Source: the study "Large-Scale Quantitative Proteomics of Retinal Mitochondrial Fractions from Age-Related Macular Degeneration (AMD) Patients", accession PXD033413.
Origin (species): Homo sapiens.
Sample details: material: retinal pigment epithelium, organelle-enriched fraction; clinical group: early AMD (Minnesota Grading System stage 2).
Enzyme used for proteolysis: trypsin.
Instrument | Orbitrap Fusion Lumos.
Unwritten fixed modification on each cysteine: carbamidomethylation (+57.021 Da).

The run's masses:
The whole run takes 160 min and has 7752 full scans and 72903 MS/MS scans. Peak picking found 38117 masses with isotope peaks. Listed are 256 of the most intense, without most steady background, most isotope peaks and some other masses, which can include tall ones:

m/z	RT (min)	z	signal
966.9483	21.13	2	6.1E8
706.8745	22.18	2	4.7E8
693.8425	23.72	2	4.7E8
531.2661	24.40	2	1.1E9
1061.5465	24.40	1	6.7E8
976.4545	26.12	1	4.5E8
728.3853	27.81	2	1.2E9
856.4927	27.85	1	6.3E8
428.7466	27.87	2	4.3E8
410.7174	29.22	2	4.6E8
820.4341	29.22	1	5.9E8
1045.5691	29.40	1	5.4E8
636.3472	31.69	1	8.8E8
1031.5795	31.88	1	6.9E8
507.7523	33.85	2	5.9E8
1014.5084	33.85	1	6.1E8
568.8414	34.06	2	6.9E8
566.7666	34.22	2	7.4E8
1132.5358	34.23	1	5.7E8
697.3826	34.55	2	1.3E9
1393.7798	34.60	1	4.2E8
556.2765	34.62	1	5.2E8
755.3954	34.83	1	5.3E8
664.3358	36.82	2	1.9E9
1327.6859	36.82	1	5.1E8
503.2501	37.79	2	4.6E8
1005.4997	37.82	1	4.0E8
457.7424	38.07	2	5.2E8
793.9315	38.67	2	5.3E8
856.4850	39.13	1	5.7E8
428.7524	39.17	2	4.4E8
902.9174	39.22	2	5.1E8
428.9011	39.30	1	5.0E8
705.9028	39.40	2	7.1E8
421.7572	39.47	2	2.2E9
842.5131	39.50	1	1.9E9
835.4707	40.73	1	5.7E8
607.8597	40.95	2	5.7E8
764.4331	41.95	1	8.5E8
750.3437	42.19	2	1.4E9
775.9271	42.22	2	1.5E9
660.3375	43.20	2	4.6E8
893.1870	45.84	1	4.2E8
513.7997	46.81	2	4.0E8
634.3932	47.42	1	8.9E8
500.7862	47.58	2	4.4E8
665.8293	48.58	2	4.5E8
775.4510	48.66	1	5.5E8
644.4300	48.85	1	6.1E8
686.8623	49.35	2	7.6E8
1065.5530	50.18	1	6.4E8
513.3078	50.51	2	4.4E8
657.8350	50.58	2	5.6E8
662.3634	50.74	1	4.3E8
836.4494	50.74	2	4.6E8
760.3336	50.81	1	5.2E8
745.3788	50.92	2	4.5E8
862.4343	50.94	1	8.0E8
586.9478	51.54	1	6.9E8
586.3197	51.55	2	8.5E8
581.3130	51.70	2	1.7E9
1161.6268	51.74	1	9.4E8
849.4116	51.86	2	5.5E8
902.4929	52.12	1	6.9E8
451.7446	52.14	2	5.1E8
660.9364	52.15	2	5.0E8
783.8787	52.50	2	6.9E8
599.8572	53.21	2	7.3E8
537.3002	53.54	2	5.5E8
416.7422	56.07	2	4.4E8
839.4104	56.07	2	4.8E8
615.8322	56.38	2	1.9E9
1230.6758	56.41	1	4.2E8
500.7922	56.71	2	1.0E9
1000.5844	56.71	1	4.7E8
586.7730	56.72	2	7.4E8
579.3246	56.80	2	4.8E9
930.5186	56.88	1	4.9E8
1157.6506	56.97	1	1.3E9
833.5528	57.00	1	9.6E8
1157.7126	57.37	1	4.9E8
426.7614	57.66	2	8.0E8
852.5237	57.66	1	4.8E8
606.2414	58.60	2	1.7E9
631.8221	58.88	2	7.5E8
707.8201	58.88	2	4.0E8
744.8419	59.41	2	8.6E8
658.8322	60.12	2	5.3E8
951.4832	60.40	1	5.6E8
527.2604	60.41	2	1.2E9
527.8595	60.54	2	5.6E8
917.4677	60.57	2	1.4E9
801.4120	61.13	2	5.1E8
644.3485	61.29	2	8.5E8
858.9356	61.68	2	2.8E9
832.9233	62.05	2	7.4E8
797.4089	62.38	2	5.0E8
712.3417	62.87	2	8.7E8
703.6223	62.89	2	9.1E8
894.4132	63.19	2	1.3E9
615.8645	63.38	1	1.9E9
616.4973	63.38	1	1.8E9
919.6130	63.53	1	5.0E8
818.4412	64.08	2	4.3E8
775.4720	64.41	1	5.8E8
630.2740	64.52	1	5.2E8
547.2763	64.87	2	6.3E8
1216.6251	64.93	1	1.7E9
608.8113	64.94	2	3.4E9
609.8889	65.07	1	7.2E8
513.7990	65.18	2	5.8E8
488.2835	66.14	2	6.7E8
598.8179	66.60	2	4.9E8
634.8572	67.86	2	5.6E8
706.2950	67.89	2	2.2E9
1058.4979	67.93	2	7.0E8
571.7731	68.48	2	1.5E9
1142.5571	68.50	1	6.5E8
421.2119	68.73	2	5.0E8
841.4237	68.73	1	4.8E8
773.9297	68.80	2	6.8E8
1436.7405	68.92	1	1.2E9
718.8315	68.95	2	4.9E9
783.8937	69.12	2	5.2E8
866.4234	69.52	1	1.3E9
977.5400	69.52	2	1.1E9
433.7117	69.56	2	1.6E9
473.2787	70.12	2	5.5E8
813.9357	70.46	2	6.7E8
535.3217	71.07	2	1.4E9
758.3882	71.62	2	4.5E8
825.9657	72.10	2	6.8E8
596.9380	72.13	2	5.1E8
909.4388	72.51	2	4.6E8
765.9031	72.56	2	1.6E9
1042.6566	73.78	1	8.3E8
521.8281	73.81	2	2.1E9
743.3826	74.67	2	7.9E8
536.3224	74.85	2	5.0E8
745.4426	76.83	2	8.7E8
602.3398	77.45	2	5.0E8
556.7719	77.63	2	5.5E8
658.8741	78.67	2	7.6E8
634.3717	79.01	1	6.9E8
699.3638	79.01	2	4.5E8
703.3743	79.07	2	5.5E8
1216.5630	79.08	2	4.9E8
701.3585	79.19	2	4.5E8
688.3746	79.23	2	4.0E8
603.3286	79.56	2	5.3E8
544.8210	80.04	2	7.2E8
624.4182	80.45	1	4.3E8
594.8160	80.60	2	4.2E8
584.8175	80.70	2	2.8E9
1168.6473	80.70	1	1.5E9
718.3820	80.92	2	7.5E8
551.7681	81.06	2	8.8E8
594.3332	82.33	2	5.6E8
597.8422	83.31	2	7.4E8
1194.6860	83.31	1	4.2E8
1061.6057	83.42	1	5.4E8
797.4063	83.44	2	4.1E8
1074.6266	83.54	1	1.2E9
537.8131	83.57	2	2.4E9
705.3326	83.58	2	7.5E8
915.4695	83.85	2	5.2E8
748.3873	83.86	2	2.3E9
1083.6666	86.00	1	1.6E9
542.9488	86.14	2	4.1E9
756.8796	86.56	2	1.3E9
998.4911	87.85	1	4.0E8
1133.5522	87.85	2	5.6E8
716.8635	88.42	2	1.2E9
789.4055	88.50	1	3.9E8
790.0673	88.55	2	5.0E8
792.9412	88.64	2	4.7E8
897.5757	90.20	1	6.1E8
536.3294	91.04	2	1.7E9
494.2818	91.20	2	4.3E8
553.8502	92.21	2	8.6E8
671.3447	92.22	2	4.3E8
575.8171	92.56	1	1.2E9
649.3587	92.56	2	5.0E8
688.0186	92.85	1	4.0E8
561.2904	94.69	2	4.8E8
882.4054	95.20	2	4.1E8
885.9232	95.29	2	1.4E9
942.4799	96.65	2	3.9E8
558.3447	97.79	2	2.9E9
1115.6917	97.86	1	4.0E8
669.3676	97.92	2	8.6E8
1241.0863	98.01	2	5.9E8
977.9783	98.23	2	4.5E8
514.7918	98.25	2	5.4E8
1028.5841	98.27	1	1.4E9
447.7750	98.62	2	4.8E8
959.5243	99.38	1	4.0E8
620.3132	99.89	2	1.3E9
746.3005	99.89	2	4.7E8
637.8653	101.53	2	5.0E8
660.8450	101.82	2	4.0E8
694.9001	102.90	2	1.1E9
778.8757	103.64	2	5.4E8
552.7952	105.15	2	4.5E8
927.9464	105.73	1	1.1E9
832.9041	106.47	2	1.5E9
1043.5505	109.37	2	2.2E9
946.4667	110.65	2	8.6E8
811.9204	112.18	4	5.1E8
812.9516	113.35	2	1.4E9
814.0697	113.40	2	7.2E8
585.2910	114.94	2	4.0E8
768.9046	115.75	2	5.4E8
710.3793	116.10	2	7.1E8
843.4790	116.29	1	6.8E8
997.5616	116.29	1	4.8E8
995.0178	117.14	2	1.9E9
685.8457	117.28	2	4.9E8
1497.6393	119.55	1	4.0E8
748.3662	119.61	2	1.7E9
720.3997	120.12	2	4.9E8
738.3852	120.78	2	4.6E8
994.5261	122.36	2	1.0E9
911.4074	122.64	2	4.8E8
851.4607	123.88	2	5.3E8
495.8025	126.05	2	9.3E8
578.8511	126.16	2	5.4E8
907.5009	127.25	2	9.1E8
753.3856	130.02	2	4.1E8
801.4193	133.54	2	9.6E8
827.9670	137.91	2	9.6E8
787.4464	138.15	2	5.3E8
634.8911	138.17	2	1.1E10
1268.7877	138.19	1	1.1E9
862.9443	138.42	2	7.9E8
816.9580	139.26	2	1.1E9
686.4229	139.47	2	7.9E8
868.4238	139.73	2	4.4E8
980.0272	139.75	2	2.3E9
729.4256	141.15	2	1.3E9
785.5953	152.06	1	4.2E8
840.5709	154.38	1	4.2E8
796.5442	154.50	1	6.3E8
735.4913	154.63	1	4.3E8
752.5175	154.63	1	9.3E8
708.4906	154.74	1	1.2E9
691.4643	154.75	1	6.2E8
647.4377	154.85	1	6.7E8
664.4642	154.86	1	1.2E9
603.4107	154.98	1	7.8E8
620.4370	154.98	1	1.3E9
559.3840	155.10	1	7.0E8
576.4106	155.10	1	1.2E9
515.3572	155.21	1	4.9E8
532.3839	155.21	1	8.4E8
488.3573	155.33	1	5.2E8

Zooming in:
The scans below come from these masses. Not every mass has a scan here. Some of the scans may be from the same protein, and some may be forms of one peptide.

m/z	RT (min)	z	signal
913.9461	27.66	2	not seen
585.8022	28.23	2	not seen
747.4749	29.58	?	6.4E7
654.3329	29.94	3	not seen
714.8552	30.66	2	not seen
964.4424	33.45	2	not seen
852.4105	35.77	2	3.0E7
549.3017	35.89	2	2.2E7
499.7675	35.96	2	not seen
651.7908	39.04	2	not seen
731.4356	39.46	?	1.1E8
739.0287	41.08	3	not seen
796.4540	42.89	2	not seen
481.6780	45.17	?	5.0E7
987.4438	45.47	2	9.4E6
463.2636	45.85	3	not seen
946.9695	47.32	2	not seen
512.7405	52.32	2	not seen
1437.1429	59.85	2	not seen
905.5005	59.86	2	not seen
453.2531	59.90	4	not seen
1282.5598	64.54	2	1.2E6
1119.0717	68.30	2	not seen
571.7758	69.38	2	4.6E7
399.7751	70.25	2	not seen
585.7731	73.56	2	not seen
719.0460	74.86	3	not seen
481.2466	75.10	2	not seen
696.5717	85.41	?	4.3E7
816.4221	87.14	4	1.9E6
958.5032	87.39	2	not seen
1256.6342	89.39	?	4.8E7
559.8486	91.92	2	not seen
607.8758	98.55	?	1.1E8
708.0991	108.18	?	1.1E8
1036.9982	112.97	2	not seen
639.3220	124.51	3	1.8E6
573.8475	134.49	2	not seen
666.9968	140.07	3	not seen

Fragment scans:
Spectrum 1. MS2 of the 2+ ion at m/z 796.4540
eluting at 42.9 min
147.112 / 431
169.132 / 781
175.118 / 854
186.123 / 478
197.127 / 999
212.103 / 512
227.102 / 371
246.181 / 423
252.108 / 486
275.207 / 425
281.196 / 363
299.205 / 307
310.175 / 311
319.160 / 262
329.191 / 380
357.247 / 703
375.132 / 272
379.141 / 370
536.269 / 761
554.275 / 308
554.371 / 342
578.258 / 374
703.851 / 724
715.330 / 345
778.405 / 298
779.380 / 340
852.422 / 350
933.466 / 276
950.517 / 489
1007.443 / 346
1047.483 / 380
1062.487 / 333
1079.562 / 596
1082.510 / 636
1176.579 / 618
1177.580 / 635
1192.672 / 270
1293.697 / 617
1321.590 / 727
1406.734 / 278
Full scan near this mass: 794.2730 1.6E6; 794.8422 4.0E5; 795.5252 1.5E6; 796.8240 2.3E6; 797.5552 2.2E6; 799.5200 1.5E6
Rank 1: GKLTLEDQATFIKK
Certainty: almost certain, 99%
Peaks accounted for: 1293.697 [y11]; 1079.562 [y9]; 950.517 [y8]; 186.123 [b2]; 147.112 [y1]; 275.207 [y2]; 281.196 [b3-H2O]; 299.205 [b3]

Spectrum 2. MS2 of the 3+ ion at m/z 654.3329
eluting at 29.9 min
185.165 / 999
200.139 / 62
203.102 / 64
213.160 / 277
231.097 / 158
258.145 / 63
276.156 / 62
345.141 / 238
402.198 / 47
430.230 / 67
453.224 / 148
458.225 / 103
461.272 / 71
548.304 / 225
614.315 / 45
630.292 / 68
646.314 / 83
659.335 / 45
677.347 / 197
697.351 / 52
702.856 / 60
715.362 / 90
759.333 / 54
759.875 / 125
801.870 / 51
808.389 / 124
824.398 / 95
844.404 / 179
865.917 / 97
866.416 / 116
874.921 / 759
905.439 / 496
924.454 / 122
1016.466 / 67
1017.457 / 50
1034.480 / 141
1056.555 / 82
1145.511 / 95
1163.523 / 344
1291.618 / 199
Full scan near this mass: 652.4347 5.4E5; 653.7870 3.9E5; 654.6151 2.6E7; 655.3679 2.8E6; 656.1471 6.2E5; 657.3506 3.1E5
Rank 1: LVTENLKEEPMESGKEK
Certainty: almost certain, 99%
Peaks accounted for: 185.165 [a2]; 874.921 [y15^2]; 905.439 [y8]; 1163.523 [y10]; 213.160 [b2]; 345.141 [internal TEN]; 548.304 [y5]; 1291.618 [y11]; 677.347 [y6]; 231.097 [internal TE]; 453.224 [y8^2]; 1034.480 [y9]; 759.875 [y13^2]; 808.389 [y7]; 924.454 [y16^2]; 866.416 [y15-NH3^2]; 458.225 [internal TENL]; 865.917 [y15-H2O^2]; 824.398 [y14^2]; 1145.511 [y10-H2O]; 646.314 [y11^2]; 1056.555 [b9]; 461.272 [y4]; 630.292 [internal PMESGK]; 1016.466 [y9-H2O]; 203.102 [internal TE-CO]; 258.145 [y2-H2O]; 276.156 [y2]; 702.856 [y12^2]; 1017.457 [y9-NH3]; 402.198 [internal ESGK]; 659.335 [y6-H2O]

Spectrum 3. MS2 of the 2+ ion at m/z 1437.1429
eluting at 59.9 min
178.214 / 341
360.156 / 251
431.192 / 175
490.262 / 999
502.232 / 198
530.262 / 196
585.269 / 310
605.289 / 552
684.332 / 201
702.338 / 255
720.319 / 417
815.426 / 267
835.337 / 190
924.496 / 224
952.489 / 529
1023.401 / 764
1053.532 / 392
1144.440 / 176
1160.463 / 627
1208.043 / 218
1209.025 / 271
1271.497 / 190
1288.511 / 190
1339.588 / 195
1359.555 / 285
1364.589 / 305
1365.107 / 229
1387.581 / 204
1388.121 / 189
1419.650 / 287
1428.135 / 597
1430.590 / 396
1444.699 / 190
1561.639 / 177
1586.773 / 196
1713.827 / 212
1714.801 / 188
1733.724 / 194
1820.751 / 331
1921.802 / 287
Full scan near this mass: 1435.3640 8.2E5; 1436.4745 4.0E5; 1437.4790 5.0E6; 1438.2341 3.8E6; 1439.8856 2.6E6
Rank 1: VPFDAATLHTSTAMAAQHGMDDDGTGQK
Certainty: almost certain, 99%
Peaks accounted for: 490.262 [y5]; 1023.401 [y10]; 1160.463 [y11]; 1428.135 [parent-H2O^2]; 605.289 [y6]; 952.489 [b9]; 720.319 [y7]; 1430.590 [y14]; 1053.532 [b10]; 1820.751 [y18]; 1921.802 [y19]; 1359.555 [y13]; 815.426 [b8]; 702.338 [b7]; 360.156 [internal PFD]; 924.496 [a9]; 1208.043 [y24^2]; 1713.827 [b17]; 684.332 [b7-H2O]; 502.232 [internal PFDAA]; 530.262 [b5]; 1733.724 [y17]; 835.337 [y8]; 1271.497 [y12-NH3]; 1288.511 [y12]; 1561.639 [y15]; 431.192 [internal PFDA]

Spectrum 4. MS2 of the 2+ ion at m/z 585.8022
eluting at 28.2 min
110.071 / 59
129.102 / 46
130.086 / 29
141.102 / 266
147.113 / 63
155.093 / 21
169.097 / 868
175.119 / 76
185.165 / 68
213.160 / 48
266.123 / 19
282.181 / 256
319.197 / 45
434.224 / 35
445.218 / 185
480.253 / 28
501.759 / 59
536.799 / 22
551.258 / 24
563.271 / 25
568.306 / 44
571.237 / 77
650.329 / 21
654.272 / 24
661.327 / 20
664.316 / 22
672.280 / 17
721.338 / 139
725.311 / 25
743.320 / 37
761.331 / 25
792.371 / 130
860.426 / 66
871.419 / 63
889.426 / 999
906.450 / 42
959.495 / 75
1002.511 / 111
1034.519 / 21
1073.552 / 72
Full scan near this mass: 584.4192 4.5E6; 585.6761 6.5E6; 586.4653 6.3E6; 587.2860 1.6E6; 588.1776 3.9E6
Rank 1: PALPAGTEDTAK
Certainty: almost certain, 99%
Peaks accounted for: 889.426 [y9]; 169.097 [b2]; 141.102 [a2]; 282.181 [b3]; 445.218 [y9^2]; 721.338 [y7]; 792.371 [y8]; 1002.511 [y10]; 571.237 [internal PAGTED]; 1073.552 [y11]; 147.113 [y1]; 871.419 [y9-H2O]; 501.759 [y10^2]; 129.102 [y1-H2O]; 319.197 [y3]; 434.224 [y4]; 130.086 [y1-NH3]; 563.271 [y5]; 664.316 [y6]

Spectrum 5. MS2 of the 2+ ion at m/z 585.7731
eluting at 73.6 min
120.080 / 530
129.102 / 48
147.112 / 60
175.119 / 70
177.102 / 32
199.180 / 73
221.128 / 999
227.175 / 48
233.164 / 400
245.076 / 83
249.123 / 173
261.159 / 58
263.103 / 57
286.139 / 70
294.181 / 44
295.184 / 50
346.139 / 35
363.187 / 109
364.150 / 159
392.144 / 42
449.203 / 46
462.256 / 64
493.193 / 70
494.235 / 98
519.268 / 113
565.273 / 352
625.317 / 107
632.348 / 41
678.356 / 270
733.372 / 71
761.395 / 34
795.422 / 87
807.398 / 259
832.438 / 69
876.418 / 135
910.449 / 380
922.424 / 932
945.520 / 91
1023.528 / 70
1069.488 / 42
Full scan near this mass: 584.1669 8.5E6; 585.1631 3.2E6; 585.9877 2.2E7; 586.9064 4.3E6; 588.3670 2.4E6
Rank 1: TFDEIAS[Formyl]GFR
Certainty: highly likely, 85%
Peaks accounted for: 221.128 [a2]; 922.424 [y8]; 120.080 [Imm-F]; 565.273 [y5]; 678.356 [y6]; 807.398 [y7]; 249.123 [b2]; 364.150 [b3]; 494.235 [y4]; 245.076 [internal DE]; 175.119 [y1]; 493.193 [b4]; 263.103 [internal FD]; 392.144 [internal FDE]; 1069.488 [y9]; 346.139 [b3-H2O]

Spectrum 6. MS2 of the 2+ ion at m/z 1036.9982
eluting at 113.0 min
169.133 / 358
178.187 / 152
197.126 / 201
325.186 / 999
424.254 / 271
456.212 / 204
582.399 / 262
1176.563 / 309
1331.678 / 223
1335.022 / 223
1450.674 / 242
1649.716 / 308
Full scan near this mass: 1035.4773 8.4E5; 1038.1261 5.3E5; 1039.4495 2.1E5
Rank 1: PVQVAEGSEPDGFWEALGGK
Certainty: about even, 60%
Peaks accounted for: 325.186 [b3]; 169.133 [a2]; 1176.563 [y11]; 1649.716 [y16]; 424.254 [b4]; 197.126 [b2]

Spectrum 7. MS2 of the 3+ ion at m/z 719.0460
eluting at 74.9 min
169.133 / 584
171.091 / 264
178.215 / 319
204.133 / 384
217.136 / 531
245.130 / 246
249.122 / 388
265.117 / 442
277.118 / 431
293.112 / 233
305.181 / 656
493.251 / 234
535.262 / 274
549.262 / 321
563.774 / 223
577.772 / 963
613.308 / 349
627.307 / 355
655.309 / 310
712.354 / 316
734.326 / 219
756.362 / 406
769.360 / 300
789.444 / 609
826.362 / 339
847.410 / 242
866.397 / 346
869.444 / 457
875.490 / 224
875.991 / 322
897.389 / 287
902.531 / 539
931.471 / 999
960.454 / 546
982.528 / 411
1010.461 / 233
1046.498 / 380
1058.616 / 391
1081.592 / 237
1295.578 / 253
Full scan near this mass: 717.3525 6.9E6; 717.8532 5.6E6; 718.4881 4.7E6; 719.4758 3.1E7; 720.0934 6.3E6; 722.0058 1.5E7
Rank 1: FEEPRPGFHGVLGINSITGK
Certainty: almost certain, 99%
Peaks accounted for: 577.772 [b10^2]; 305.181 [y3]; 789.444 [y8]; 960.454 [b8]; 902.531 [y9]; 869.444 [b16^2]; 277.118 [b2]; 756.362 [b6]; 1058.616 [y11]; 249.122 [a2]; 204.133 [y2]; 627.307 [b11^2]; 875.991 [y17^2 isotope]; 549.262 [b9^2]; 712.354 [b13^2]; 875.490 [y17^2]

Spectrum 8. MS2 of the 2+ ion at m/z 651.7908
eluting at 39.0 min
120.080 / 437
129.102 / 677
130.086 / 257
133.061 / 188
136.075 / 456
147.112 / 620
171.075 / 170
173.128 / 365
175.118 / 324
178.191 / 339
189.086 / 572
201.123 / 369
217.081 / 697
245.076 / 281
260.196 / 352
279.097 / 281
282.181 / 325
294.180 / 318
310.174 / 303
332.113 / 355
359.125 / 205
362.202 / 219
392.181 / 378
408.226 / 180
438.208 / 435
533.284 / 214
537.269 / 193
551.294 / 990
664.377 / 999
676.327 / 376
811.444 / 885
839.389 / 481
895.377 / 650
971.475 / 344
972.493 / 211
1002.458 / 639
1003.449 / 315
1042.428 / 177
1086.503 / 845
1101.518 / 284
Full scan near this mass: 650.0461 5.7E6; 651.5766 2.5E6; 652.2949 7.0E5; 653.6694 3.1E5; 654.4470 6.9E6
Rank 1: SEDCFILD[Dehydrated]HGK
Certainty: highly likely, 85%
Peaks accounted for: 664.377 [y6]; 551.294 [y5]; 811.444 [y7]; 1086.503 [y9]; 217.081 [b2]; 129.102 [y1-H2O]; 147.112 [y1]; 189.086 [a2]; 120.080 [Imm-F]; 438.208 [y4]; 971.475 [y8]; 245.076 [internal ED]; 130.086 [y1-NH3]; 533.284 [y5-H2O]

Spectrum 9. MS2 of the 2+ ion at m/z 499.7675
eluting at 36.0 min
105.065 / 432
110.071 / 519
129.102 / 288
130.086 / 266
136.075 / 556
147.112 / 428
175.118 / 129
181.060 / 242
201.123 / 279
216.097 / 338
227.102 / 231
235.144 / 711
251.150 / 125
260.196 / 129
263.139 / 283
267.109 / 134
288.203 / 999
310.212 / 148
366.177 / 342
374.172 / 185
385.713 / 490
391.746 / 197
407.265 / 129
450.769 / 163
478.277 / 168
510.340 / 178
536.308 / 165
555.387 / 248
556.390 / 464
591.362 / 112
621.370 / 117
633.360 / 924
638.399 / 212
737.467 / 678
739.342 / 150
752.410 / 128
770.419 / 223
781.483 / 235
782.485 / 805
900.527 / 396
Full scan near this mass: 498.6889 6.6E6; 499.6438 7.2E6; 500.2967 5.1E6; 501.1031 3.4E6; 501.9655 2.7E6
Rank 1: VEHPEFLK
Certainty: almost certain, 99%
Peaks accounted for: 633.360 [y5]; 110.071 [Imm-H]; 385.713 [y6^2]; 147.112 [y1]; 366.177 [b3]; 129.102 [y1-H2O]; 201.123 [a2]; 130.086 [y1-NH3]; 770.419 [y6]; 374.172 [internal PEF]; 536.308 [y4]; 739.342 [b6]; 260.196 [y2]; 407.265 [y3]; 752.410 [y6-H2O]

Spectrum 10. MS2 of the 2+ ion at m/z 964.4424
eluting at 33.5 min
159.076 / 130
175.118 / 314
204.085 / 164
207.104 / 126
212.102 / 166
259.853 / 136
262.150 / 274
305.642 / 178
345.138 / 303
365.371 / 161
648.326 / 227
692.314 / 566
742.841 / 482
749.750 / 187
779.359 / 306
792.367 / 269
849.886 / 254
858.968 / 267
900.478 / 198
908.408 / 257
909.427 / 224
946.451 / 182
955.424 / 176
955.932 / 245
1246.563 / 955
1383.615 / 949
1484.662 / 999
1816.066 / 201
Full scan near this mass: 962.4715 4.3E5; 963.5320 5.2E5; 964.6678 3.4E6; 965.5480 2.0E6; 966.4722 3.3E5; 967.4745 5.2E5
Rank 1: GTADVTHD[Dehydrated]LQEMKEESR
Certainty: highly likely, 85%
Peaks accounted for: 1484.662 [y12]; 1246.563 [y10]; 1383.615 [y11]; 692.314 [y11^2]; 742.841 [y12^2]; 175.118 [y1]; 779.359 [y6]; 345.138 [b4]; 262.150 [y2]; 792.367 [y13^2]; 908.408 [y7]; 849.886 [y14^2]; 955.932 [parent-NH3^2]; 648.326 [y5]; 955.424 [parent-H2O^2]; 212.102 [b3-H2O]; 159.076 [b2]

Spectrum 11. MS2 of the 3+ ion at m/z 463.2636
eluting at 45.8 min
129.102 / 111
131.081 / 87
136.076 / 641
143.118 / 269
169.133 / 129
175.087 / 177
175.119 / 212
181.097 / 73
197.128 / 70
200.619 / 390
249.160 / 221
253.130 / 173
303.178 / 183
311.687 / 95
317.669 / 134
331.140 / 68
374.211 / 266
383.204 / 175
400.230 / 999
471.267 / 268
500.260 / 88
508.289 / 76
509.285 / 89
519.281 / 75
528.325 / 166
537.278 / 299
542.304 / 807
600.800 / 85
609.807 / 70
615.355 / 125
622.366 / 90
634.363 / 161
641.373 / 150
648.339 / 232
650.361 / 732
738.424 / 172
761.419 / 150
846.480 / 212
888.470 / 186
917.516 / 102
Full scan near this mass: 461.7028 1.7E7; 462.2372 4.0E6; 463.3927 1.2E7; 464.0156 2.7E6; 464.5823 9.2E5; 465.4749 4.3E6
Rank 1: SALGHALPVAAPGAR
Certainty: almost certain, 99%
Peaks accounted for: 400.230 [y4]; 542.304 [y6]; 650.361 [b7]; 200.619 [y4^2]; 537.278 [b6]; 471.267 [y5]; 374.211 [b8^2]; 846.480 [b9]; 175.119 [y1]; 303.178 [y3]; 383.204 [y4-NH3]; 738.424 [y8]; 641.373 [y7]; 169.133 [internal PV-CO]; 615.355 [y13^2]; 917.516 [b10]; 622.366 [a7]; 509.285 [a6]; 131.081 [a2]; 197.128 [internal PV]

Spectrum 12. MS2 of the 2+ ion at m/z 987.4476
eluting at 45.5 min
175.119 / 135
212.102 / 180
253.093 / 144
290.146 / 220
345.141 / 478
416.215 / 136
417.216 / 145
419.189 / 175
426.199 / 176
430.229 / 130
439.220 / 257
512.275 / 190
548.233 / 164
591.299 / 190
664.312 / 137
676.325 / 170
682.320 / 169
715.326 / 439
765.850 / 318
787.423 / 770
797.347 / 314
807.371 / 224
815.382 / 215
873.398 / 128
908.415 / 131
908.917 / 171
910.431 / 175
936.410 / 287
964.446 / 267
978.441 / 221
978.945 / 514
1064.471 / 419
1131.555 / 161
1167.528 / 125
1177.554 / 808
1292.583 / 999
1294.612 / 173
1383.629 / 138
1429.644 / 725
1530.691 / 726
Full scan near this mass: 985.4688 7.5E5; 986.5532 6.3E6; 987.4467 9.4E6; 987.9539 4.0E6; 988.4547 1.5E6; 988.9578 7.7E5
Compared with scan 10, the neutral mass is about 46.01 Da heavier. Shared peaks include scan 10's b4 and y1. Moved by the same mass, divided by the ion's charge: that scan's y10 to 1292.583, y11 to 1429.644, y11^2 to 715.326, y12 to 1530.691, y12^2 to 765.850.
Rank 1: GTADVTHDLQEMKEES[Formyl]R
Certainty: highly likely, 90%
Peaks accounted for: 1292.583 [y10]; 1177.554 [y9]; 1530.691 [y12]; 1429.644 [y11]; 978.945 [parent-NH3^2]; 345.141 [b4]; 715.326 [y11^2]; 1064.471 [y8]; 765.850 [y12^2]; 797.347 [b8]; 936.410 [y7]; 807.371 [y6]; 978.441 [parent-H2O^2]; 290.146 [y2]; 815.382 [y13^2]; 212.102 [b3-H2O]; 426.199 [b5-H2O]; 910.431 [b9]; 419.189 [y3]; 908.917 [y15^2 isotope]; 676.325 [y5]; 682.320 [b7]; 548.233 [y4]; 253.093 [internal HD]; 664.312 [b7-H2O]; 175.119 [y1]; 908.415 [y15^2]; 1167.528 [b11]

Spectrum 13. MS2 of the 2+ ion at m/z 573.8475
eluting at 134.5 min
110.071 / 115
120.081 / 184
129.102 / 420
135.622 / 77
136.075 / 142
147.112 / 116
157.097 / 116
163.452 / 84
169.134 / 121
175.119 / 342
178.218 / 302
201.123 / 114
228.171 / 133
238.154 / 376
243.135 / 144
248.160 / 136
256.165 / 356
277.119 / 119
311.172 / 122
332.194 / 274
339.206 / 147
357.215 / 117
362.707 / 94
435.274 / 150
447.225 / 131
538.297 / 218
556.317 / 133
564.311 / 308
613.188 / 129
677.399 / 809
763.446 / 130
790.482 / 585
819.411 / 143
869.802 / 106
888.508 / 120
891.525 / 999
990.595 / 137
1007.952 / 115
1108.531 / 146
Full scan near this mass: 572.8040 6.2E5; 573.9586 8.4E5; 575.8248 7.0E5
Rank 1: [Formyl]-KVTILELFR
Certainty: highly likely, 85%
Peaks accounted for: 891.525 [y7]; 677.399 [y5]; 790.482 [y6]; 129.102 [a1]; 238.154 [b2-H2O]; 256.165 [b2]; 175.119 [y1]; 564.311 [y4]; 120.081 [Imm-F]; 435.274 [y3]; 339.206 [y5^2]; 243.135 [internal LE]; 990.595 [y8]; 228.171 [a2]; 357.215 [b3]; 157.097 [b1]; 201.123 [internal VT]

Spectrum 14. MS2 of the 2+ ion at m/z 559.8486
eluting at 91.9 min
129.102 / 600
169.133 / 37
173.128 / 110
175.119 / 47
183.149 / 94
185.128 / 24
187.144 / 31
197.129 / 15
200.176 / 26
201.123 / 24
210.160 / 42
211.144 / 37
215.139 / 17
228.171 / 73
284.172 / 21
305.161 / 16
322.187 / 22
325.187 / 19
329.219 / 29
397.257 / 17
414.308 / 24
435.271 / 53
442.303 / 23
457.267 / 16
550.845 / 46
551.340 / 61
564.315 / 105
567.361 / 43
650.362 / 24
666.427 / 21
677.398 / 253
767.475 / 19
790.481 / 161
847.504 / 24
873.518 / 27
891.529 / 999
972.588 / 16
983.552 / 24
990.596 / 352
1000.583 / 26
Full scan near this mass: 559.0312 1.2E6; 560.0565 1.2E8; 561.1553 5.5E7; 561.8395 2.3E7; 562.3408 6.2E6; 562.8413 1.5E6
Against scan 13, the neutral mass is about 28.00 Da lighter. Recurring here: scan 13's y1, y3, y4, y5, y6, y7 and y8. Moved by the same mass: that scan's b2 to 228.171, b3 to 329.219.
Rank 1: KVTILELFR
Certainty: almost certain, 99%
Peaks accounted for: 891.529 [y7]; 990.596 [y8]; 677.398 [y5]; 790.481 [y6]; 173.128 [internal VT-CO]; 564.315 [y4]; 228.171 [b2]; 551.340 [parent-NH3^2]; 435.271 [y3]; 175.119 [y1]; 550.845 [parent-H2O^2]; 210.160 [b2-H2O]; 211.144 [b2-NH3]; 187.144 [internal TI-CO]; 329.219 [b3]; 873.518 [y7-H2O]; 200.176 [a2]; 414.308 [a4]; 201.123 [internal VT]; 442.303 [b4]; 322.187 [y2]; 215.139 [internal TI]; 457.267 [internal TILE]; 972.588 [y8-H2O]; 305.161 [y2-NH3]; 197.129 [internal TI-H2O]

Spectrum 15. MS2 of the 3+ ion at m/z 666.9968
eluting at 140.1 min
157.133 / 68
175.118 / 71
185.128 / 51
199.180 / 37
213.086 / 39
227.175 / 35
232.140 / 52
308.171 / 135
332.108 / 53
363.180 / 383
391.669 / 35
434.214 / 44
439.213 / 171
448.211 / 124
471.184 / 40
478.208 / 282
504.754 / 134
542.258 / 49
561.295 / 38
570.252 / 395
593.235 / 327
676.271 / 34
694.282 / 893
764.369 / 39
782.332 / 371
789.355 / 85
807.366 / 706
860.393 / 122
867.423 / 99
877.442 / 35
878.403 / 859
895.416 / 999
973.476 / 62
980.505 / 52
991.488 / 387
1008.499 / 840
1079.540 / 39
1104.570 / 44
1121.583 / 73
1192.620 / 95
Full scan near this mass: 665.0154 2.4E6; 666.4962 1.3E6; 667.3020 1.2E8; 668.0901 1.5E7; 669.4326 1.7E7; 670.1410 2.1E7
Rank 1: VAHMMPDILLALTDDMGR
Certainty: almost certain, 99%
Peaks accounted for: 895.416 [b8]; 694.282 [y6]; 878.403 [y8]; 1008.499 [b9]; 807.366 [y7]; 570.252 [b5]; 991.488 [y9]; 363.180 [y3]; 782.332 [b7]; 593.235 [y5]; 478.208 [y4]; 439.213 [b4]; 308.171 [b3]; 504.754 [b9^2]; 448.211 [b8^2]; 860.393 [y8-H2O]; 867.423 [a8]; 1192.620 [b11]; 789.355 [y7-H2O]; 1121.583 [b10]; 175.118 [y1]; 157.133 [internal LA-CO]; 973.476 [y9-H2O]; 332.108 [internal TDD]; 232.140 [y2]; 980.505 [a9]; 185.128 [internal LA]; 542.258 [a5]; 1104.570 [y10]; 471.184 [internal AHMM]; 213.086 [internal PD]; 561.295 [b10^2]; 199.180 [internal IL-CO]; 391.669 [b7^2]; 227.175 [internal IL]; 676.271 [y6-H2O]

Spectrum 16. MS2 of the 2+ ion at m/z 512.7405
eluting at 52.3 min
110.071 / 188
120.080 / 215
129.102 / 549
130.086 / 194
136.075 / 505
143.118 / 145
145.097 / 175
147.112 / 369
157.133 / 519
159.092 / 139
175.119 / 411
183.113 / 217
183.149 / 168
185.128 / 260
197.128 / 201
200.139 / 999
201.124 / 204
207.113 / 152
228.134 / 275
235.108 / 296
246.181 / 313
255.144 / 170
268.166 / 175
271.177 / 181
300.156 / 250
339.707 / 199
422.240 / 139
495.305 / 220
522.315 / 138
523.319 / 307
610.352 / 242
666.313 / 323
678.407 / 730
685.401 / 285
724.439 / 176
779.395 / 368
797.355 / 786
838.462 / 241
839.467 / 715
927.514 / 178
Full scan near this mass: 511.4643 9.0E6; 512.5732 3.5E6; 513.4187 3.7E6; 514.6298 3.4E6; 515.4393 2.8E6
Rank 1: NLMEDFQK
Certainty: almost certain, 98%
Peaks accounted for: 200.139 [a2]; 797.355 [y6]; 129.102 [y1-H2O]; 147.112 [y1]; 666.313 [y5]; 228.134 [b2]; 120.080 [Imm-F]; 130.086 [y1-NH3]; 422.240 [y3]

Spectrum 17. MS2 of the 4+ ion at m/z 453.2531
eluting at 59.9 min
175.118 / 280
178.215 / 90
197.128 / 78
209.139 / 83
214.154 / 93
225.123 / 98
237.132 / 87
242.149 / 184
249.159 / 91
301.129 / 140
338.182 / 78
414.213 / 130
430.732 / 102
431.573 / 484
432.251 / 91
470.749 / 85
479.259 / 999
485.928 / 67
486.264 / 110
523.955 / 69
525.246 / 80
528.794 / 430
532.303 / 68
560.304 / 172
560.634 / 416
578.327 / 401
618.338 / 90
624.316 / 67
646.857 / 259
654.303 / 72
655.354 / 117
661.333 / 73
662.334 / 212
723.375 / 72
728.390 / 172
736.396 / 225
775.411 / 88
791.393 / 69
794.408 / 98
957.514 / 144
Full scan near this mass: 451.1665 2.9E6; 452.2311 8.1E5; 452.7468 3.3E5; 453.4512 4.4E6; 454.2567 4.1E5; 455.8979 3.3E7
Rank 1: LQLYHVVPSAEELRR
Certainty: almost certain, 99%
Peaks accounted for: 479.259 [y8^2]; 431.573 [y11^3]; 528.794 [y9^2]; 578.327 [y10^2]; 175.118 [y1]; 646.857 [y11^2]; 242.149 [b2]; 728.390 [y12^2]; 957.514 [y8]; 301.129 [internal YH]; 414.213 [internal LYH]; 655.354 [b5]; 486.264 [y12^3 isotope]; 430.732 [y7^2]; 225.123 [b2-NH3]; 214.154 [a2]; 237.132 [internal HV]; 470.749 [y8-NH3^2]; 209.139 [internal HV-CO]; 197.128 [internal VP]; 485.928 [y12^3]

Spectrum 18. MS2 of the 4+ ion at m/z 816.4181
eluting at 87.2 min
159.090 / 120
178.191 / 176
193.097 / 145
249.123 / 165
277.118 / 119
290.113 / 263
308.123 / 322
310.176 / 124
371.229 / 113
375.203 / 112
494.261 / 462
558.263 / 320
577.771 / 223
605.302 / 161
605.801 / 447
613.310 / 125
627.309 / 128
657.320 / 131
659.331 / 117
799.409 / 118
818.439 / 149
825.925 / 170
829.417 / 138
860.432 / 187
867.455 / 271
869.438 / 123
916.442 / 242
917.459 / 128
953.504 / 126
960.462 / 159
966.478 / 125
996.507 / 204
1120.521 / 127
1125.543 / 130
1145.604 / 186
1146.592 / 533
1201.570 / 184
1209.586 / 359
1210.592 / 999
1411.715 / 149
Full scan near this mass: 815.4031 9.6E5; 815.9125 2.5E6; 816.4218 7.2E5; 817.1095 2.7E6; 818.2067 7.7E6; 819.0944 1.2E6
Rank 1: FEEPRPGFHGVLGINSITGKEEPLYPSYK at M+1
Certainty: highly likely, 90%
Peaks accounted for: 494.261 [y4]; 867.455 [y7]; 577.771 [b10^2]; 996.507 [y8]; 860.432 [b16-H2O^2]; 825.925 [b15^2]; 249.123 [a2]; 960.462 [b8]; 1411.715 [y12]; 657.320 [y5]; 1125.543 [y9]; 917.459 [b17-NH3^2]; 627.309 [b11^2]; 310.176 [y2]; 869.438 [b16^2]; 277.118 [b2]

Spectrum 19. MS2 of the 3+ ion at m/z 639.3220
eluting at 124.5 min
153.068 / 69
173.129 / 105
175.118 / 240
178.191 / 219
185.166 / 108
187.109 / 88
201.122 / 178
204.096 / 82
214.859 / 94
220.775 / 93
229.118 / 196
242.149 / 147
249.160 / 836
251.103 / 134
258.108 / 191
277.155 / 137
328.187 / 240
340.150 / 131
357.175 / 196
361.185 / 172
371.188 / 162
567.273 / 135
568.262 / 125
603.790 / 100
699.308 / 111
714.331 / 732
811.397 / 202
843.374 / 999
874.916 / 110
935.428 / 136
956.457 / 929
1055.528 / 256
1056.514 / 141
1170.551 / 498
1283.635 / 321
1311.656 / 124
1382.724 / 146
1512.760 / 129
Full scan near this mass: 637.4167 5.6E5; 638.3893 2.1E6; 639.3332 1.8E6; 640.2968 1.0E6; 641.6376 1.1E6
Rank 1: YLQEVIDVLETD[Dehydrated]GHFR
Certainty: more likely than not, 65%
Alternative assignments: YLQEVIDVLET[Dehydrated]DGHFR - less likely, 25%
These differ only in where the modification sits.
Peaks accounted for under the best match: 843.374 [y7]; 956.457 [y8]; 249.160 [a2]; 714.331 [y6]; 1170.551 [y10]; 1283.635 [y11]; 1055.528 [y9]; 175.118 [y1]; 328.187 [internal VID]; 811.397 [y14-H2O^2]; 357.175 [internal QEV]; 229.118 [internal EV]; 258.108 [internal QE]; 201.122 [internal EV-CO]; 242.149 [internal LQ]; 277.155 [b2]

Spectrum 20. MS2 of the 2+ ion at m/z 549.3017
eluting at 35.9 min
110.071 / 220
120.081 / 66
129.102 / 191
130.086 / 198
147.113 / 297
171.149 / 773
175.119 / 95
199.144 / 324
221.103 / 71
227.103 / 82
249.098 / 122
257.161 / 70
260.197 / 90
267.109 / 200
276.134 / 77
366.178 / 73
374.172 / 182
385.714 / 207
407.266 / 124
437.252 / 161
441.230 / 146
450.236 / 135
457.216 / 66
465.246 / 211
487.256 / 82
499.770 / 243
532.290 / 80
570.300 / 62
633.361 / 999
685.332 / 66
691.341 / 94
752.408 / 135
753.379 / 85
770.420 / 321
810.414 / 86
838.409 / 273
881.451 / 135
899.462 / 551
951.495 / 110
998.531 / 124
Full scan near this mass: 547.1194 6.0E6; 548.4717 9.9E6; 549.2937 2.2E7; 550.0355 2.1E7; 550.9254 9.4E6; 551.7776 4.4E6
Relative to scan 9, this peptide measures about 99.07 Da heavier. Shared peaks include scan 9's y1, y2, y3, y5, y6 and y6^2. Moved by the same mass: scan 9's b3 to 465.246 (b4 here), b6 to 838.409 (b7 here).
Rank 1: VVEHPEFLK
Certainty: almost certain, 99%
Peaks accounted for: 633.361 [y5]; 171.149 [a2]; 899.462 [y7]; 199.144 [b2]; 770.420 [y6]; 147.113 [y1]; 838.409 [b7]; 499.770 [y8^2]; 110.071 [Imm-H]; 465.246 [b4]; 385.714 [y6^2]; 267.109 [internal EH]; 130.086 [y1-NH3]; 129.102 [y1-H2O]; 374.172 [internal PEF]; 437.252 [a4]; 441.230 [y7-H2O^2]; 450.236 [y7^2]; 881.451 [y7-H2O]; 752.408 [y6-H2O]; 407.266 [y3]; 998.531 [y8]; 249.098 [internal EH-H2O]; 951.495 [b8]; 691.341 [b6]; 260.197 [y2]; 810.414 [a7]; 487.256 [internal PEFL]; 227.103 [internal PE]; 366.178 [internal VEH]; 120.081 [Imm-F]

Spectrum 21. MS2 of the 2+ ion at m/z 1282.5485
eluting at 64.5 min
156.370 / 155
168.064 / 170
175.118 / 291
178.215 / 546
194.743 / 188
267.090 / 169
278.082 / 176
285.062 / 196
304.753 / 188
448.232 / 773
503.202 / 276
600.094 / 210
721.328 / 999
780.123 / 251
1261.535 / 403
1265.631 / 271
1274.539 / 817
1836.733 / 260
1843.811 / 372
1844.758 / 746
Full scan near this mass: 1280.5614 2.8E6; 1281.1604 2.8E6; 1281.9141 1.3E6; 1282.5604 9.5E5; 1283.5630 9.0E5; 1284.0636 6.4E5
Rank 1: RGCEPSCLTYGQTFADGTDLCR
Certainty: about even, 60%
Peaks accounted for: 721.328 [y6]; 448.232 [y3]; 175.118 [y1]; 503.202 [b4]

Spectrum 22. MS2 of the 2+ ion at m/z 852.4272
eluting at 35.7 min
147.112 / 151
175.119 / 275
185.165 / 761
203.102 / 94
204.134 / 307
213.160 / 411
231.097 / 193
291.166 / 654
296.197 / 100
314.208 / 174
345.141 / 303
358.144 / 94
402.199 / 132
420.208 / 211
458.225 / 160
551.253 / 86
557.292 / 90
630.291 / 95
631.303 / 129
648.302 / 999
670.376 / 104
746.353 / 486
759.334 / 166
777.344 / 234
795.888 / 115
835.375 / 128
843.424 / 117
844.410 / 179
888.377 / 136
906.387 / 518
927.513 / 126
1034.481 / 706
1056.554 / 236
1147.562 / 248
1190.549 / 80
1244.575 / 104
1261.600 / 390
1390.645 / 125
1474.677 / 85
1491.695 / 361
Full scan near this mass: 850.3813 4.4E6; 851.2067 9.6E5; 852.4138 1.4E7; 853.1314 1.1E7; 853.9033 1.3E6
Against scan 2, this peptide measures about 257.14 Da lighter. Recurring here: that scan's b2 and b9. Shifted by that mass: that scan's y4 to 204.134 (y2 here), y5 to 291.166 (y3 here), y6 to 420.208 (y4 here), y7 to 551.253 (y5 here), y8 to 648.302 (y6 here).
Rank 1: LVTENLKEEPMESGK
Certainty: almost certain, 99%
Peaks accounted for: 648.302 [y6]; 185.165 [a2]; 1034.481 [y9]; 291.166 [y3]; 906.387 [y8]; 746.353 [y13^2]; 213.160 [b2]; 1261.600 [y11]; 1491.695 [y13]; 204.134 [y2]; 345.141 [internal TEN]; 1147.562 [y10]; 1056.554 [b9]; 777.344 [y7]; 420.208 [y4]; 231.097 [internal TE]; 314.208 [b3]; 759.334 [y7-H2O]; 458.225 [internal TENL]; 147.112 [y1]; 888.377 [y8-H2O]; 402.199 [y4-H2O]; 631.303 [y11^2]; 927.513 [b8]; 1390.645 [y12]; 843.424 [parent-H2O^2]; 795.888 [y14^2]; 1244.575 [y11-NH3]; 670.376 [b6]; 296.197 [b3-H2O]; 630.291 [y6-H2O]; 358.144 [internal EPM]; 203.102 [internal TE-CO]; 557.292 [b5]; 551.253 [y5]; 1474.677 [y13-NH3]

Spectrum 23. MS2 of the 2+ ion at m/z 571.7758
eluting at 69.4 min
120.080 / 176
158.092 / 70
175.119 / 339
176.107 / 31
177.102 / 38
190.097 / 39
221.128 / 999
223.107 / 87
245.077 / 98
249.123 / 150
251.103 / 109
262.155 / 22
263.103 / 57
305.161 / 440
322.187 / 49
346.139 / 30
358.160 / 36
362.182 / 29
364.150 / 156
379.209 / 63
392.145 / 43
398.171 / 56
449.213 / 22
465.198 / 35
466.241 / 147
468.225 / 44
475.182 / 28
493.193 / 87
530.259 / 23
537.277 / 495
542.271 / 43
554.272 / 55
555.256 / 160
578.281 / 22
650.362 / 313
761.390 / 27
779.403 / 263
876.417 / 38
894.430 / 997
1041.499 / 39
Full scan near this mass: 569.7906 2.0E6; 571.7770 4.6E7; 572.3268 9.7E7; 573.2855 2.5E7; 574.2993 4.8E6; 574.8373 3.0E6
Against scan 5, the neutral mass is about 27.99 Da lighter. Recurring here: that scan's b2, b3, b4 and y1. Moved by the same mass: scan 5's y4 to 466.241, y5 to 537.277, y6 to 650.362, y7 to 779.403, y8 to 894.430.
Rank 1: TFDEIASGFR
Certainty: almost certain, 99%
Peaks accounted for: 221.128 [a2]; 894.430 [y8]; 537.277 [y5]; 305.161 [y2-NH3]; 175.119 [y1]; 650.362 [y6]; 779.403 [y7]; 120.080 [Imm-F]; 364.150 [b3]; 249.123 [b2]; 466.241 [y4]; 245.077 [internal DE]; 493.193 [b4]; 158.092 [y1-NH3]; 379.209 [y3]; 263.103 [internal FD]; 322.187 [y2]; 392.145 [internal FDE]; 1041.499 [y9]; 876.417 [y8-H2O]; 358.160 [internal DEI]; 465.198 [a4]; 346.139 [b3-H2O]; 362.182 [y3-NH3]; 475.182 [b4-H2O]; 761.390 [y7-H2O]; 449.213 [y4-NH3]

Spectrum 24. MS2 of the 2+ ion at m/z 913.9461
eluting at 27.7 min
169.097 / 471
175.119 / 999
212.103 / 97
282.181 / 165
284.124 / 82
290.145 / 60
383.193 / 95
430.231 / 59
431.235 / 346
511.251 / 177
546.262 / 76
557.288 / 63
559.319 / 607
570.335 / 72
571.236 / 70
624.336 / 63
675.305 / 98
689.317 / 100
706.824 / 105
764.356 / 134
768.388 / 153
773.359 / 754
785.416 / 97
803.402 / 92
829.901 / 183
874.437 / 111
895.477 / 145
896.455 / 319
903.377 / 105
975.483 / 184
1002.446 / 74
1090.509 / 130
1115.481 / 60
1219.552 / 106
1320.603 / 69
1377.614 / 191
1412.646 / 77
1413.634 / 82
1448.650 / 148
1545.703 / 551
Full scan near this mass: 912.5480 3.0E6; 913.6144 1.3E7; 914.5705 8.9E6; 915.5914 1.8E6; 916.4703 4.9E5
Relative to scan 4, this peptide measures about 656.29 Da heavier. Recurring here: that scan's b2 and b3. Moved by the same mass: that scan's y1 to 803.402 (y7 here), y3 to 975.483 (y9 here), y4 to 1090.509 (y10 here), y5 to 1219.552 (y11 here), y6 to 1320.603 (y12 here).
Rank 1: PALPAGTEDTAKEDAANR
Certainty: almost certain, 99%
Peaks accounted for: 175.119 [y1]; 773.359 [y15^2]; 1545.703 [y15]; 169.097 [b2]; 431.235 [y4]; 1377.614 [y13]; 975.483 [y9]; 829.901 [y16^2]; 282.181 [b3]; 1448.650 [y14]; 764.356 [y15-H2O^2]; 1090.509 [y10]; 874.437 [y8]; 1219.552 [y11]; 689.317 [y13^2]; 675.305 [y6]; 803.402 [y7]; 546.262 [y5]; 571.236 [internal PAGTED]; 1320.603 [y12]; 430.231 [internal TAKE]

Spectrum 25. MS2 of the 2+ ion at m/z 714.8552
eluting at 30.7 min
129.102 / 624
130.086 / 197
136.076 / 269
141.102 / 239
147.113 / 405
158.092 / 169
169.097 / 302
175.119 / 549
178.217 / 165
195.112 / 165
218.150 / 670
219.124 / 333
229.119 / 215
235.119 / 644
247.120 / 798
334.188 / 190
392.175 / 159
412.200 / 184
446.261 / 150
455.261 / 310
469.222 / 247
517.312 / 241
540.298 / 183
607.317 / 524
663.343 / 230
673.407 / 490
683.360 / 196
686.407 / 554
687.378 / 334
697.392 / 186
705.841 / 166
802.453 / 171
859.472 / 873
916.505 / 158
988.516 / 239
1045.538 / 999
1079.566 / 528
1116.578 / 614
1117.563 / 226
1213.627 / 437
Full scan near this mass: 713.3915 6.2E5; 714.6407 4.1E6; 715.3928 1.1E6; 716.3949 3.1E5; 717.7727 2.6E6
Rank 1: GSAPAGEGEGVTLQR
Certainty: almost certain, 99%
Peaks accounted for: 1045.538 [y10]; 859.472 [y8]; 1116.578 [y11]; 175.119 [y1]; 607.317 [y12^2]; 673.407 [y6]; 1213.627 [y12]; 517.312 [y4]; 988.516 [y9]; 802.453 [y7]; 158.092 [y1-NH3]

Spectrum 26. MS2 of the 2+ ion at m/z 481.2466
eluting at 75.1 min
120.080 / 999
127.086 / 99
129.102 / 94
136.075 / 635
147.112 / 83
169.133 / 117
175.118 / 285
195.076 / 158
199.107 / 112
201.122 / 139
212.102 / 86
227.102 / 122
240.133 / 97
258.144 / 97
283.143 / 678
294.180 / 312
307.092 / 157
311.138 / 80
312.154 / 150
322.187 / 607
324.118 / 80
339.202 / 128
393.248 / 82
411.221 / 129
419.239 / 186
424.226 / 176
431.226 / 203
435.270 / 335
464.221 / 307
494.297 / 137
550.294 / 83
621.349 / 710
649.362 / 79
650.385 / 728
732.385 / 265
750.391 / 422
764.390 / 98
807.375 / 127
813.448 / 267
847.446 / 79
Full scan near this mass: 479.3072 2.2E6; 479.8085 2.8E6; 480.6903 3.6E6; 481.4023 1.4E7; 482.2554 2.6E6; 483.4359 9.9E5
Rank 1: NPEWLFR
Certainty: almost certain, 99%
Peaks accounted for: 120.080 [Imm-F]; 621.349 [y4]; 322.187 [y2]; 750.391 [y5]; 435.270 [y3]; 175.118 [y1]; 732.385 [y5-H2O]; 424.226 [y6^2]; 195.076 [b2-NH3]; 227.102 [internal PE]; 199.107 [internal PE-CO]; 212.102 [b2]; 324.118 [b3-NH3]; 847.446 [y6]

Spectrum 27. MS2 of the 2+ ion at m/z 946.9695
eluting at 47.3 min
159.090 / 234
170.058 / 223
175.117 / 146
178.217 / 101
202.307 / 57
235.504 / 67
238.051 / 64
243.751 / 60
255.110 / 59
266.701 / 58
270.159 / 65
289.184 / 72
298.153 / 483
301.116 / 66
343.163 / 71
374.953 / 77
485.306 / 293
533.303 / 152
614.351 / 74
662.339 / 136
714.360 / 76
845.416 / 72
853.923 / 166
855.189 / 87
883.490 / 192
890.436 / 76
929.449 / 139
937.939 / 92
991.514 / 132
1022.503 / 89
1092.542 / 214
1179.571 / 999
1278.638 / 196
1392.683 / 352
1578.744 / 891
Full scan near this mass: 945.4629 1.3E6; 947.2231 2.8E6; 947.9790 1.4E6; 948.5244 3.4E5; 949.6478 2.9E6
Rank 1: WKGENVSTTEVEGTLSR
Certainty: almost certain, 99%
Peaks accounted for: 1179.571 [y11]; 1578.744 [y15]; 298.153 [b2-NH3]; 1392.683 [y13]; 159.090 [Imm-W]; 1092.542 [y10]; 1278.638 [y12]; 853.923 [y16^2]; 533.303 [y5]; 175.117 [y1]; 662.339 [y6]; 714.360 [b6]; 845.416 [y16-NH3^2]

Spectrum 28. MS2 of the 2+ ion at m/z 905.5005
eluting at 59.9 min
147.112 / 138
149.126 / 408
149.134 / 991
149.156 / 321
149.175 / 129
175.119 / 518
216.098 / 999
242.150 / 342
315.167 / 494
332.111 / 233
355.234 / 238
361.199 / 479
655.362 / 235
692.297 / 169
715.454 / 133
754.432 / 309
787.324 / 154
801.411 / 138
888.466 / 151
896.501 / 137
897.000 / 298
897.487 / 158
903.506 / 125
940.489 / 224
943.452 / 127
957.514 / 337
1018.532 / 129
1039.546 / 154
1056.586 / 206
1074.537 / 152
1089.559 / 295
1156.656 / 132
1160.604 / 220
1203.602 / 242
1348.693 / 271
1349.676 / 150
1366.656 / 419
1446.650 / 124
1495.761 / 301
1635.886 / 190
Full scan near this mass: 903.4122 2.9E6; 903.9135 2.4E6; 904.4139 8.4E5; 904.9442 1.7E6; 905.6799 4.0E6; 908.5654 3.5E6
Same neutral mass as scan 17, in a different charge state and at about the same time. Recurring here: that scan's b2, b5, y1 and y8.
Rank 1: LQLYHVVPSAEELRR
Certainty: highly likely, 90%
Peaks accounted for: 175.119 [y1]; 242.150 [b2]; 957.514 [y8]; 754.432 [b6]; 897.000 [parent-NH3^2]; 1348.693 [b12-H2O]; 355.234 [b3]; 655.362 [b5]; 940.489 [y8-NH3]; 1056.586 [y9]; 1635.886 [b14]; 1039.546 [y9-NH3]; 1349.676 [b12-NH3]; 896.501 [parent-H2O^2]

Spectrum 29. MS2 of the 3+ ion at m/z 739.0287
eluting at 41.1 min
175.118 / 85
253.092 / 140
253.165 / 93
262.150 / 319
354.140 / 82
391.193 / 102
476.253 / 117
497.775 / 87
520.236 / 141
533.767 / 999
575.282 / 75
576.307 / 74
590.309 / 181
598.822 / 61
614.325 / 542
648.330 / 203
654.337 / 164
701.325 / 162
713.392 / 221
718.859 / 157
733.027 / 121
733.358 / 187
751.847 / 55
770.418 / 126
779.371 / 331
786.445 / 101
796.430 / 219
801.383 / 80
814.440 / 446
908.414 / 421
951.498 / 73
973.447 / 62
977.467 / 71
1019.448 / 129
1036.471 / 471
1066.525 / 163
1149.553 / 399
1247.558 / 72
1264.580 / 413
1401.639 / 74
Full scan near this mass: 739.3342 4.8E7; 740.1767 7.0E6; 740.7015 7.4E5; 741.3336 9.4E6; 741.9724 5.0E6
Compared with scan 10, the neutral mass is about 287.19 Da heavier. The peaks in common include scan 10's y1, y2, y5, y6 and y7.
Rank 1: LRGTADVTHDLQEMKEESR
Certainty: almost certain, 99%
Peaks accounted for: 533.767 [b10^2]; 614.325 [b6]; 1036.471 [y8]; 814.440 [b8]; 908.414 [y7]; 1264.580 [y10]; 1149.553 [y9]; 779.371 [y6]; 262.150 [y2]; 713.392 [b7]; 796.430 [b8-H2O]; 648.330 [y5]; 733.358 [parent-NH3^3]; 590.309 [b11^2]; 654.337 [b12^2]; 1066.525 [b10]; 701.325 [y11^2]; 718.859 [b13^2]; 520.236 [y4]; 253.092 [internal HD]; 1019.448 [y8-NH3]; 733.027 [parent-H2O^3]; 476.253 [b9^2]; 391.193 [y3]; 786.445 [a8]; 253.165 [b2-NH3]; 175.118 [y1]; 354.140 [internal THD]; 801.383 [y13^2]; 575.282 [y9^2]; 1401.639 [y11]; 951.498 [b9]; 1247.558 [y10-NH3]; 977.467 [b17^2]; 973.447 [y17^2]; 751.847 [y12^2]

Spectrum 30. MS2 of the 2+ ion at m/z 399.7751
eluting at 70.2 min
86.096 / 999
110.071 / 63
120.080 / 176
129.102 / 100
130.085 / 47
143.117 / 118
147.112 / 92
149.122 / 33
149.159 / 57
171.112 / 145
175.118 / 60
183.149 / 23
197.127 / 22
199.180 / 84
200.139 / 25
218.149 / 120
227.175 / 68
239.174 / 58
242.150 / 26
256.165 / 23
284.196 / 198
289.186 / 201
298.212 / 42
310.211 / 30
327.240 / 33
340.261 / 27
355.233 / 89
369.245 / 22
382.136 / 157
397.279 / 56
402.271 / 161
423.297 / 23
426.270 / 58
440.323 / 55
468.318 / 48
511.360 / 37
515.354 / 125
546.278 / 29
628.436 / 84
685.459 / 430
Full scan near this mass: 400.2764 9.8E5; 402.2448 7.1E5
Rank 1: IGLLLAAK
Certainty: almost certain, 99%
Peaks accounted for: 86.096 [Imm-L/I]; 685.459 [y7]; 289.186 [y3]; 284.196 [b3]; 402.271 [y4]; 171.112 [b2]; 515.354 [y5]; 218.149 [y2]; 143.117 [a2]; 129.102 [y1-H2O]; 147.112 [y1]; 628.436 [y6]; 199.180 [internal LL-CO]; 227.175 [internal LL]; 397.279 [b4]; 130.085 [y1-NH3]; 298.212 [internal LLA]; 340.261 [internal LLL]; 200.139 [y2-H2O]; 256.165 [internal LAA]

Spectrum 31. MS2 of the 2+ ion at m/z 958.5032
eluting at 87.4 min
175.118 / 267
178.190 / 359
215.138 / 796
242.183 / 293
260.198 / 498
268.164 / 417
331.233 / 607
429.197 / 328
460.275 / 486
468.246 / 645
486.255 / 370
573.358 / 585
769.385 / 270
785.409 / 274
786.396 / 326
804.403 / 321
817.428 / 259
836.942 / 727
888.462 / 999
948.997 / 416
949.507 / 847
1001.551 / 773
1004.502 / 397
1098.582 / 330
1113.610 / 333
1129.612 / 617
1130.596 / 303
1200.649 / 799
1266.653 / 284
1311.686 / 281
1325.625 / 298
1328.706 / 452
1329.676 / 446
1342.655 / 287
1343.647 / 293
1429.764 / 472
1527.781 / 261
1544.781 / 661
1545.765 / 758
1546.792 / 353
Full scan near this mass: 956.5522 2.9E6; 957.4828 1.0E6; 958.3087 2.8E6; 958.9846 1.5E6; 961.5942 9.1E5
Rank 1: not identified
Part of the spectrum fits: EIKDTQAQLAEDIEALK (2+, m/z 958.00): 260.198 [y2]; 331.233 [y3]; 460.275 [y4]; 486.255 [b4]; 573.358 [y5]; 786.396 [b7]; 817.428 [y7]; 888.462 [y8]; 1001.551 [y9]; 1098.582 [b10]; 1129.612 [y10]; 1200.649 [y11]; 1328.706 [y12]; 1342.655 [b12]; 1544.781 [y14]

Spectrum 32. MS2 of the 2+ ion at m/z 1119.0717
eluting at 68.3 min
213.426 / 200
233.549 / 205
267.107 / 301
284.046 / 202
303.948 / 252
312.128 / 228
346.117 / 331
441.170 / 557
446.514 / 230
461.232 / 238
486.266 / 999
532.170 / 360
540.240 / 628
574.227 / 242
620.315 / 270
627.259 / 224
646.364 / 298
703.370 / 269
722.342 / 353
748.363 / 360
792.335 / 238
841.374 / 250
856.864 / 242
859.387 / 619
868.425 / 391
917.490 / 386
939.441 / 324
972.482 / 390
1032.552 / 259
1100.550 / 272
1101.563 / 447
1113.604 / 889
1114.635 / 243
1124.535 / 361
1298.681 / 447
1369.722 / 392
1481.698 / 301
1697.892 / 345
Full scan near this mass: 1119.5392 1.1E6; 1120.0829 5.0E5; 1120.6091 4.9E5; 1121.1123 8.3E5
Rank 1: SSHEVSLQAGQPVTILEAQDK
Certainty: highly likely, 90%
Peaks accounted for: 1113.604 [y10]; 540.240 [b5]; 441.170 [b4]; 1298.681 [y12]; 1369.722 [y13]; 917.490 [y8]; 1124.535 [b11]; 722.342 [b7-H2O]; 1697.892 [y16]; 939.441 [b9]; 267.107 [internal HE]; 461.232 [y4]; 312.128 [b3]; 627.259 [b6]

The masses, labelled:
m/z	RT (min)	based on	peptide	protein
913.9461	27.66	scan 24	PALPAGTEDTAKEDAANR	GSN
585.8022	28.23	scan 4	PALPAGTEDTAK	GSN
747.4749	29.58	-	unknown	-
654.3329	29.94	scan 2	LVTENLKEEPMESGKEK	ANO10
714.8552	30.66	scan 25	GSAPAGEGEGVTLQR	SLC7A5
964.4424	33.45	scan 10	GTADVTHD[Dehydrated]LQEMKEESR	SLC2A1
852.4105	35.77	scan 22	LVTENLKEEPMESGK	ANO10
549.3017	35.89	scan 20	VVEHPEFLK	GSN
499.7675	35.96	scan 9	VEHPEFLK	GSN
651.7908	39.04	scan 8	SEDCFILD[Dehydrated]HGK	GSN
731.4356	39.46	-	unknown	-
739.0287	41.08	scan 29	LRGTADVTHDLQEMKEESR	SLC2A1
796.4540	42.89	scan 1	GKLTLEDQATFIKK	DAG1
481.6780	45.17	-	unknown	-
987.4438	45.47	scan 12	GTADVTHDLQEMKEES[Formyl]R	SLC2A1
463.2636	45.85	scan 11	SALGHALPVAAPGAR	RTBDN
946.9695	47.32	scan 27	WKGENVSTTEVEGTLSR	SLC27A4
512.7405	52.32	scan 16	NLMEDFQK	VPS45
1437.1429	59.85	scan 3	VPFDAATLHTSTAMAAQHGMDDDGTGQK	GSN
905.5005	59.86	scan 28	LQLYHVVPSAEELRR	ARHGEF37
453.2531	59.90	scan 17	LQLYHVVPSAEELRR	ARHGEF37
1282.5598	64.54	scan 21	RGCEPSCLTYGQTFADGTDLCR (uncertain)	RTBDN, if the peptide is right
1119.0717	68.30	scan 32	SSHEVSLQAGQPVTILEAQDK	ARHGEF37
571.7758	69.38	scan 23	TFDEIASGFR	SLC2A1
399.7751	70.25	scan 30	IGLLLAAK	OMA1
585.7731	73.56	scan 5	TFDEIAS[Formyl]GFR	SLC2A1
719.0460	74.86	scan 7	FEEPRPGFHGVLGINSITGK	ANO10
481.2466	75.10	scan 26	NPEWLFR	POMGNT2
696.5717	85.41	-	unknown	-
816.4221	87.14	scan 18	FEEPRPGFHGVLGINSITGKEEPLYPSYK at M+1	ANO10
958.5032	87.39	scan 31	unknown	-
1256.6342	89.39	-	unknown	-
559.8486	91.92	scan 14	KVTILELFR	SLC2A1
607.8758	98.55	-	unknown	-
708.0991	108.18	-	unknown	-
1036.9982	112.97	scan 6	PVQVAEGSEPDGFWEALGGK (uncertain)	GSN, if the peptide is right
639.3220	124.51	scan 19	YLQEVIDVLETD[Dehydrated]GHFR (site uncertain)	NUCB1
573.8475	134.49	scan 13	[Formyl]-KVTILELFR	SLC2A1
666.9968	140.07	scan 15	VAHMMPDILLALTDDMGR	LRAT

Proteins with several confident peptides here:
- Scans 2, 7, 18 and 22: 4 peptides of Anoctamin-10 (ANO10, Q9NW15). These scans cover residues 281-309 and 642-658 of its 660 residues.
- Scans 3, 4, 8, 9, 20 and 24: 6 peptides of Gelsolin (GSN, P06396). These scans cover residues 53-61, 278-295, 328-338 and 420-447 of its 782 residues. Scan 6 may belong here too.
- Scans 5, 10, 12, 13, 14, 23 and 29: 4 peptides of Solute carrier family 2, facilitated glucose transporter member 1 (SLC2A1, P11166). These scans cover residues 231-249, 256-264 and 459-468 of its 492 residues.
- Scans 17, 28 and 32: 2 peptides of Rho guanine nucleotide exchange factor 37 (ARHGEF37, A1IGU5). These scans cover residues 564-578 and 617-637 of its 675 residues.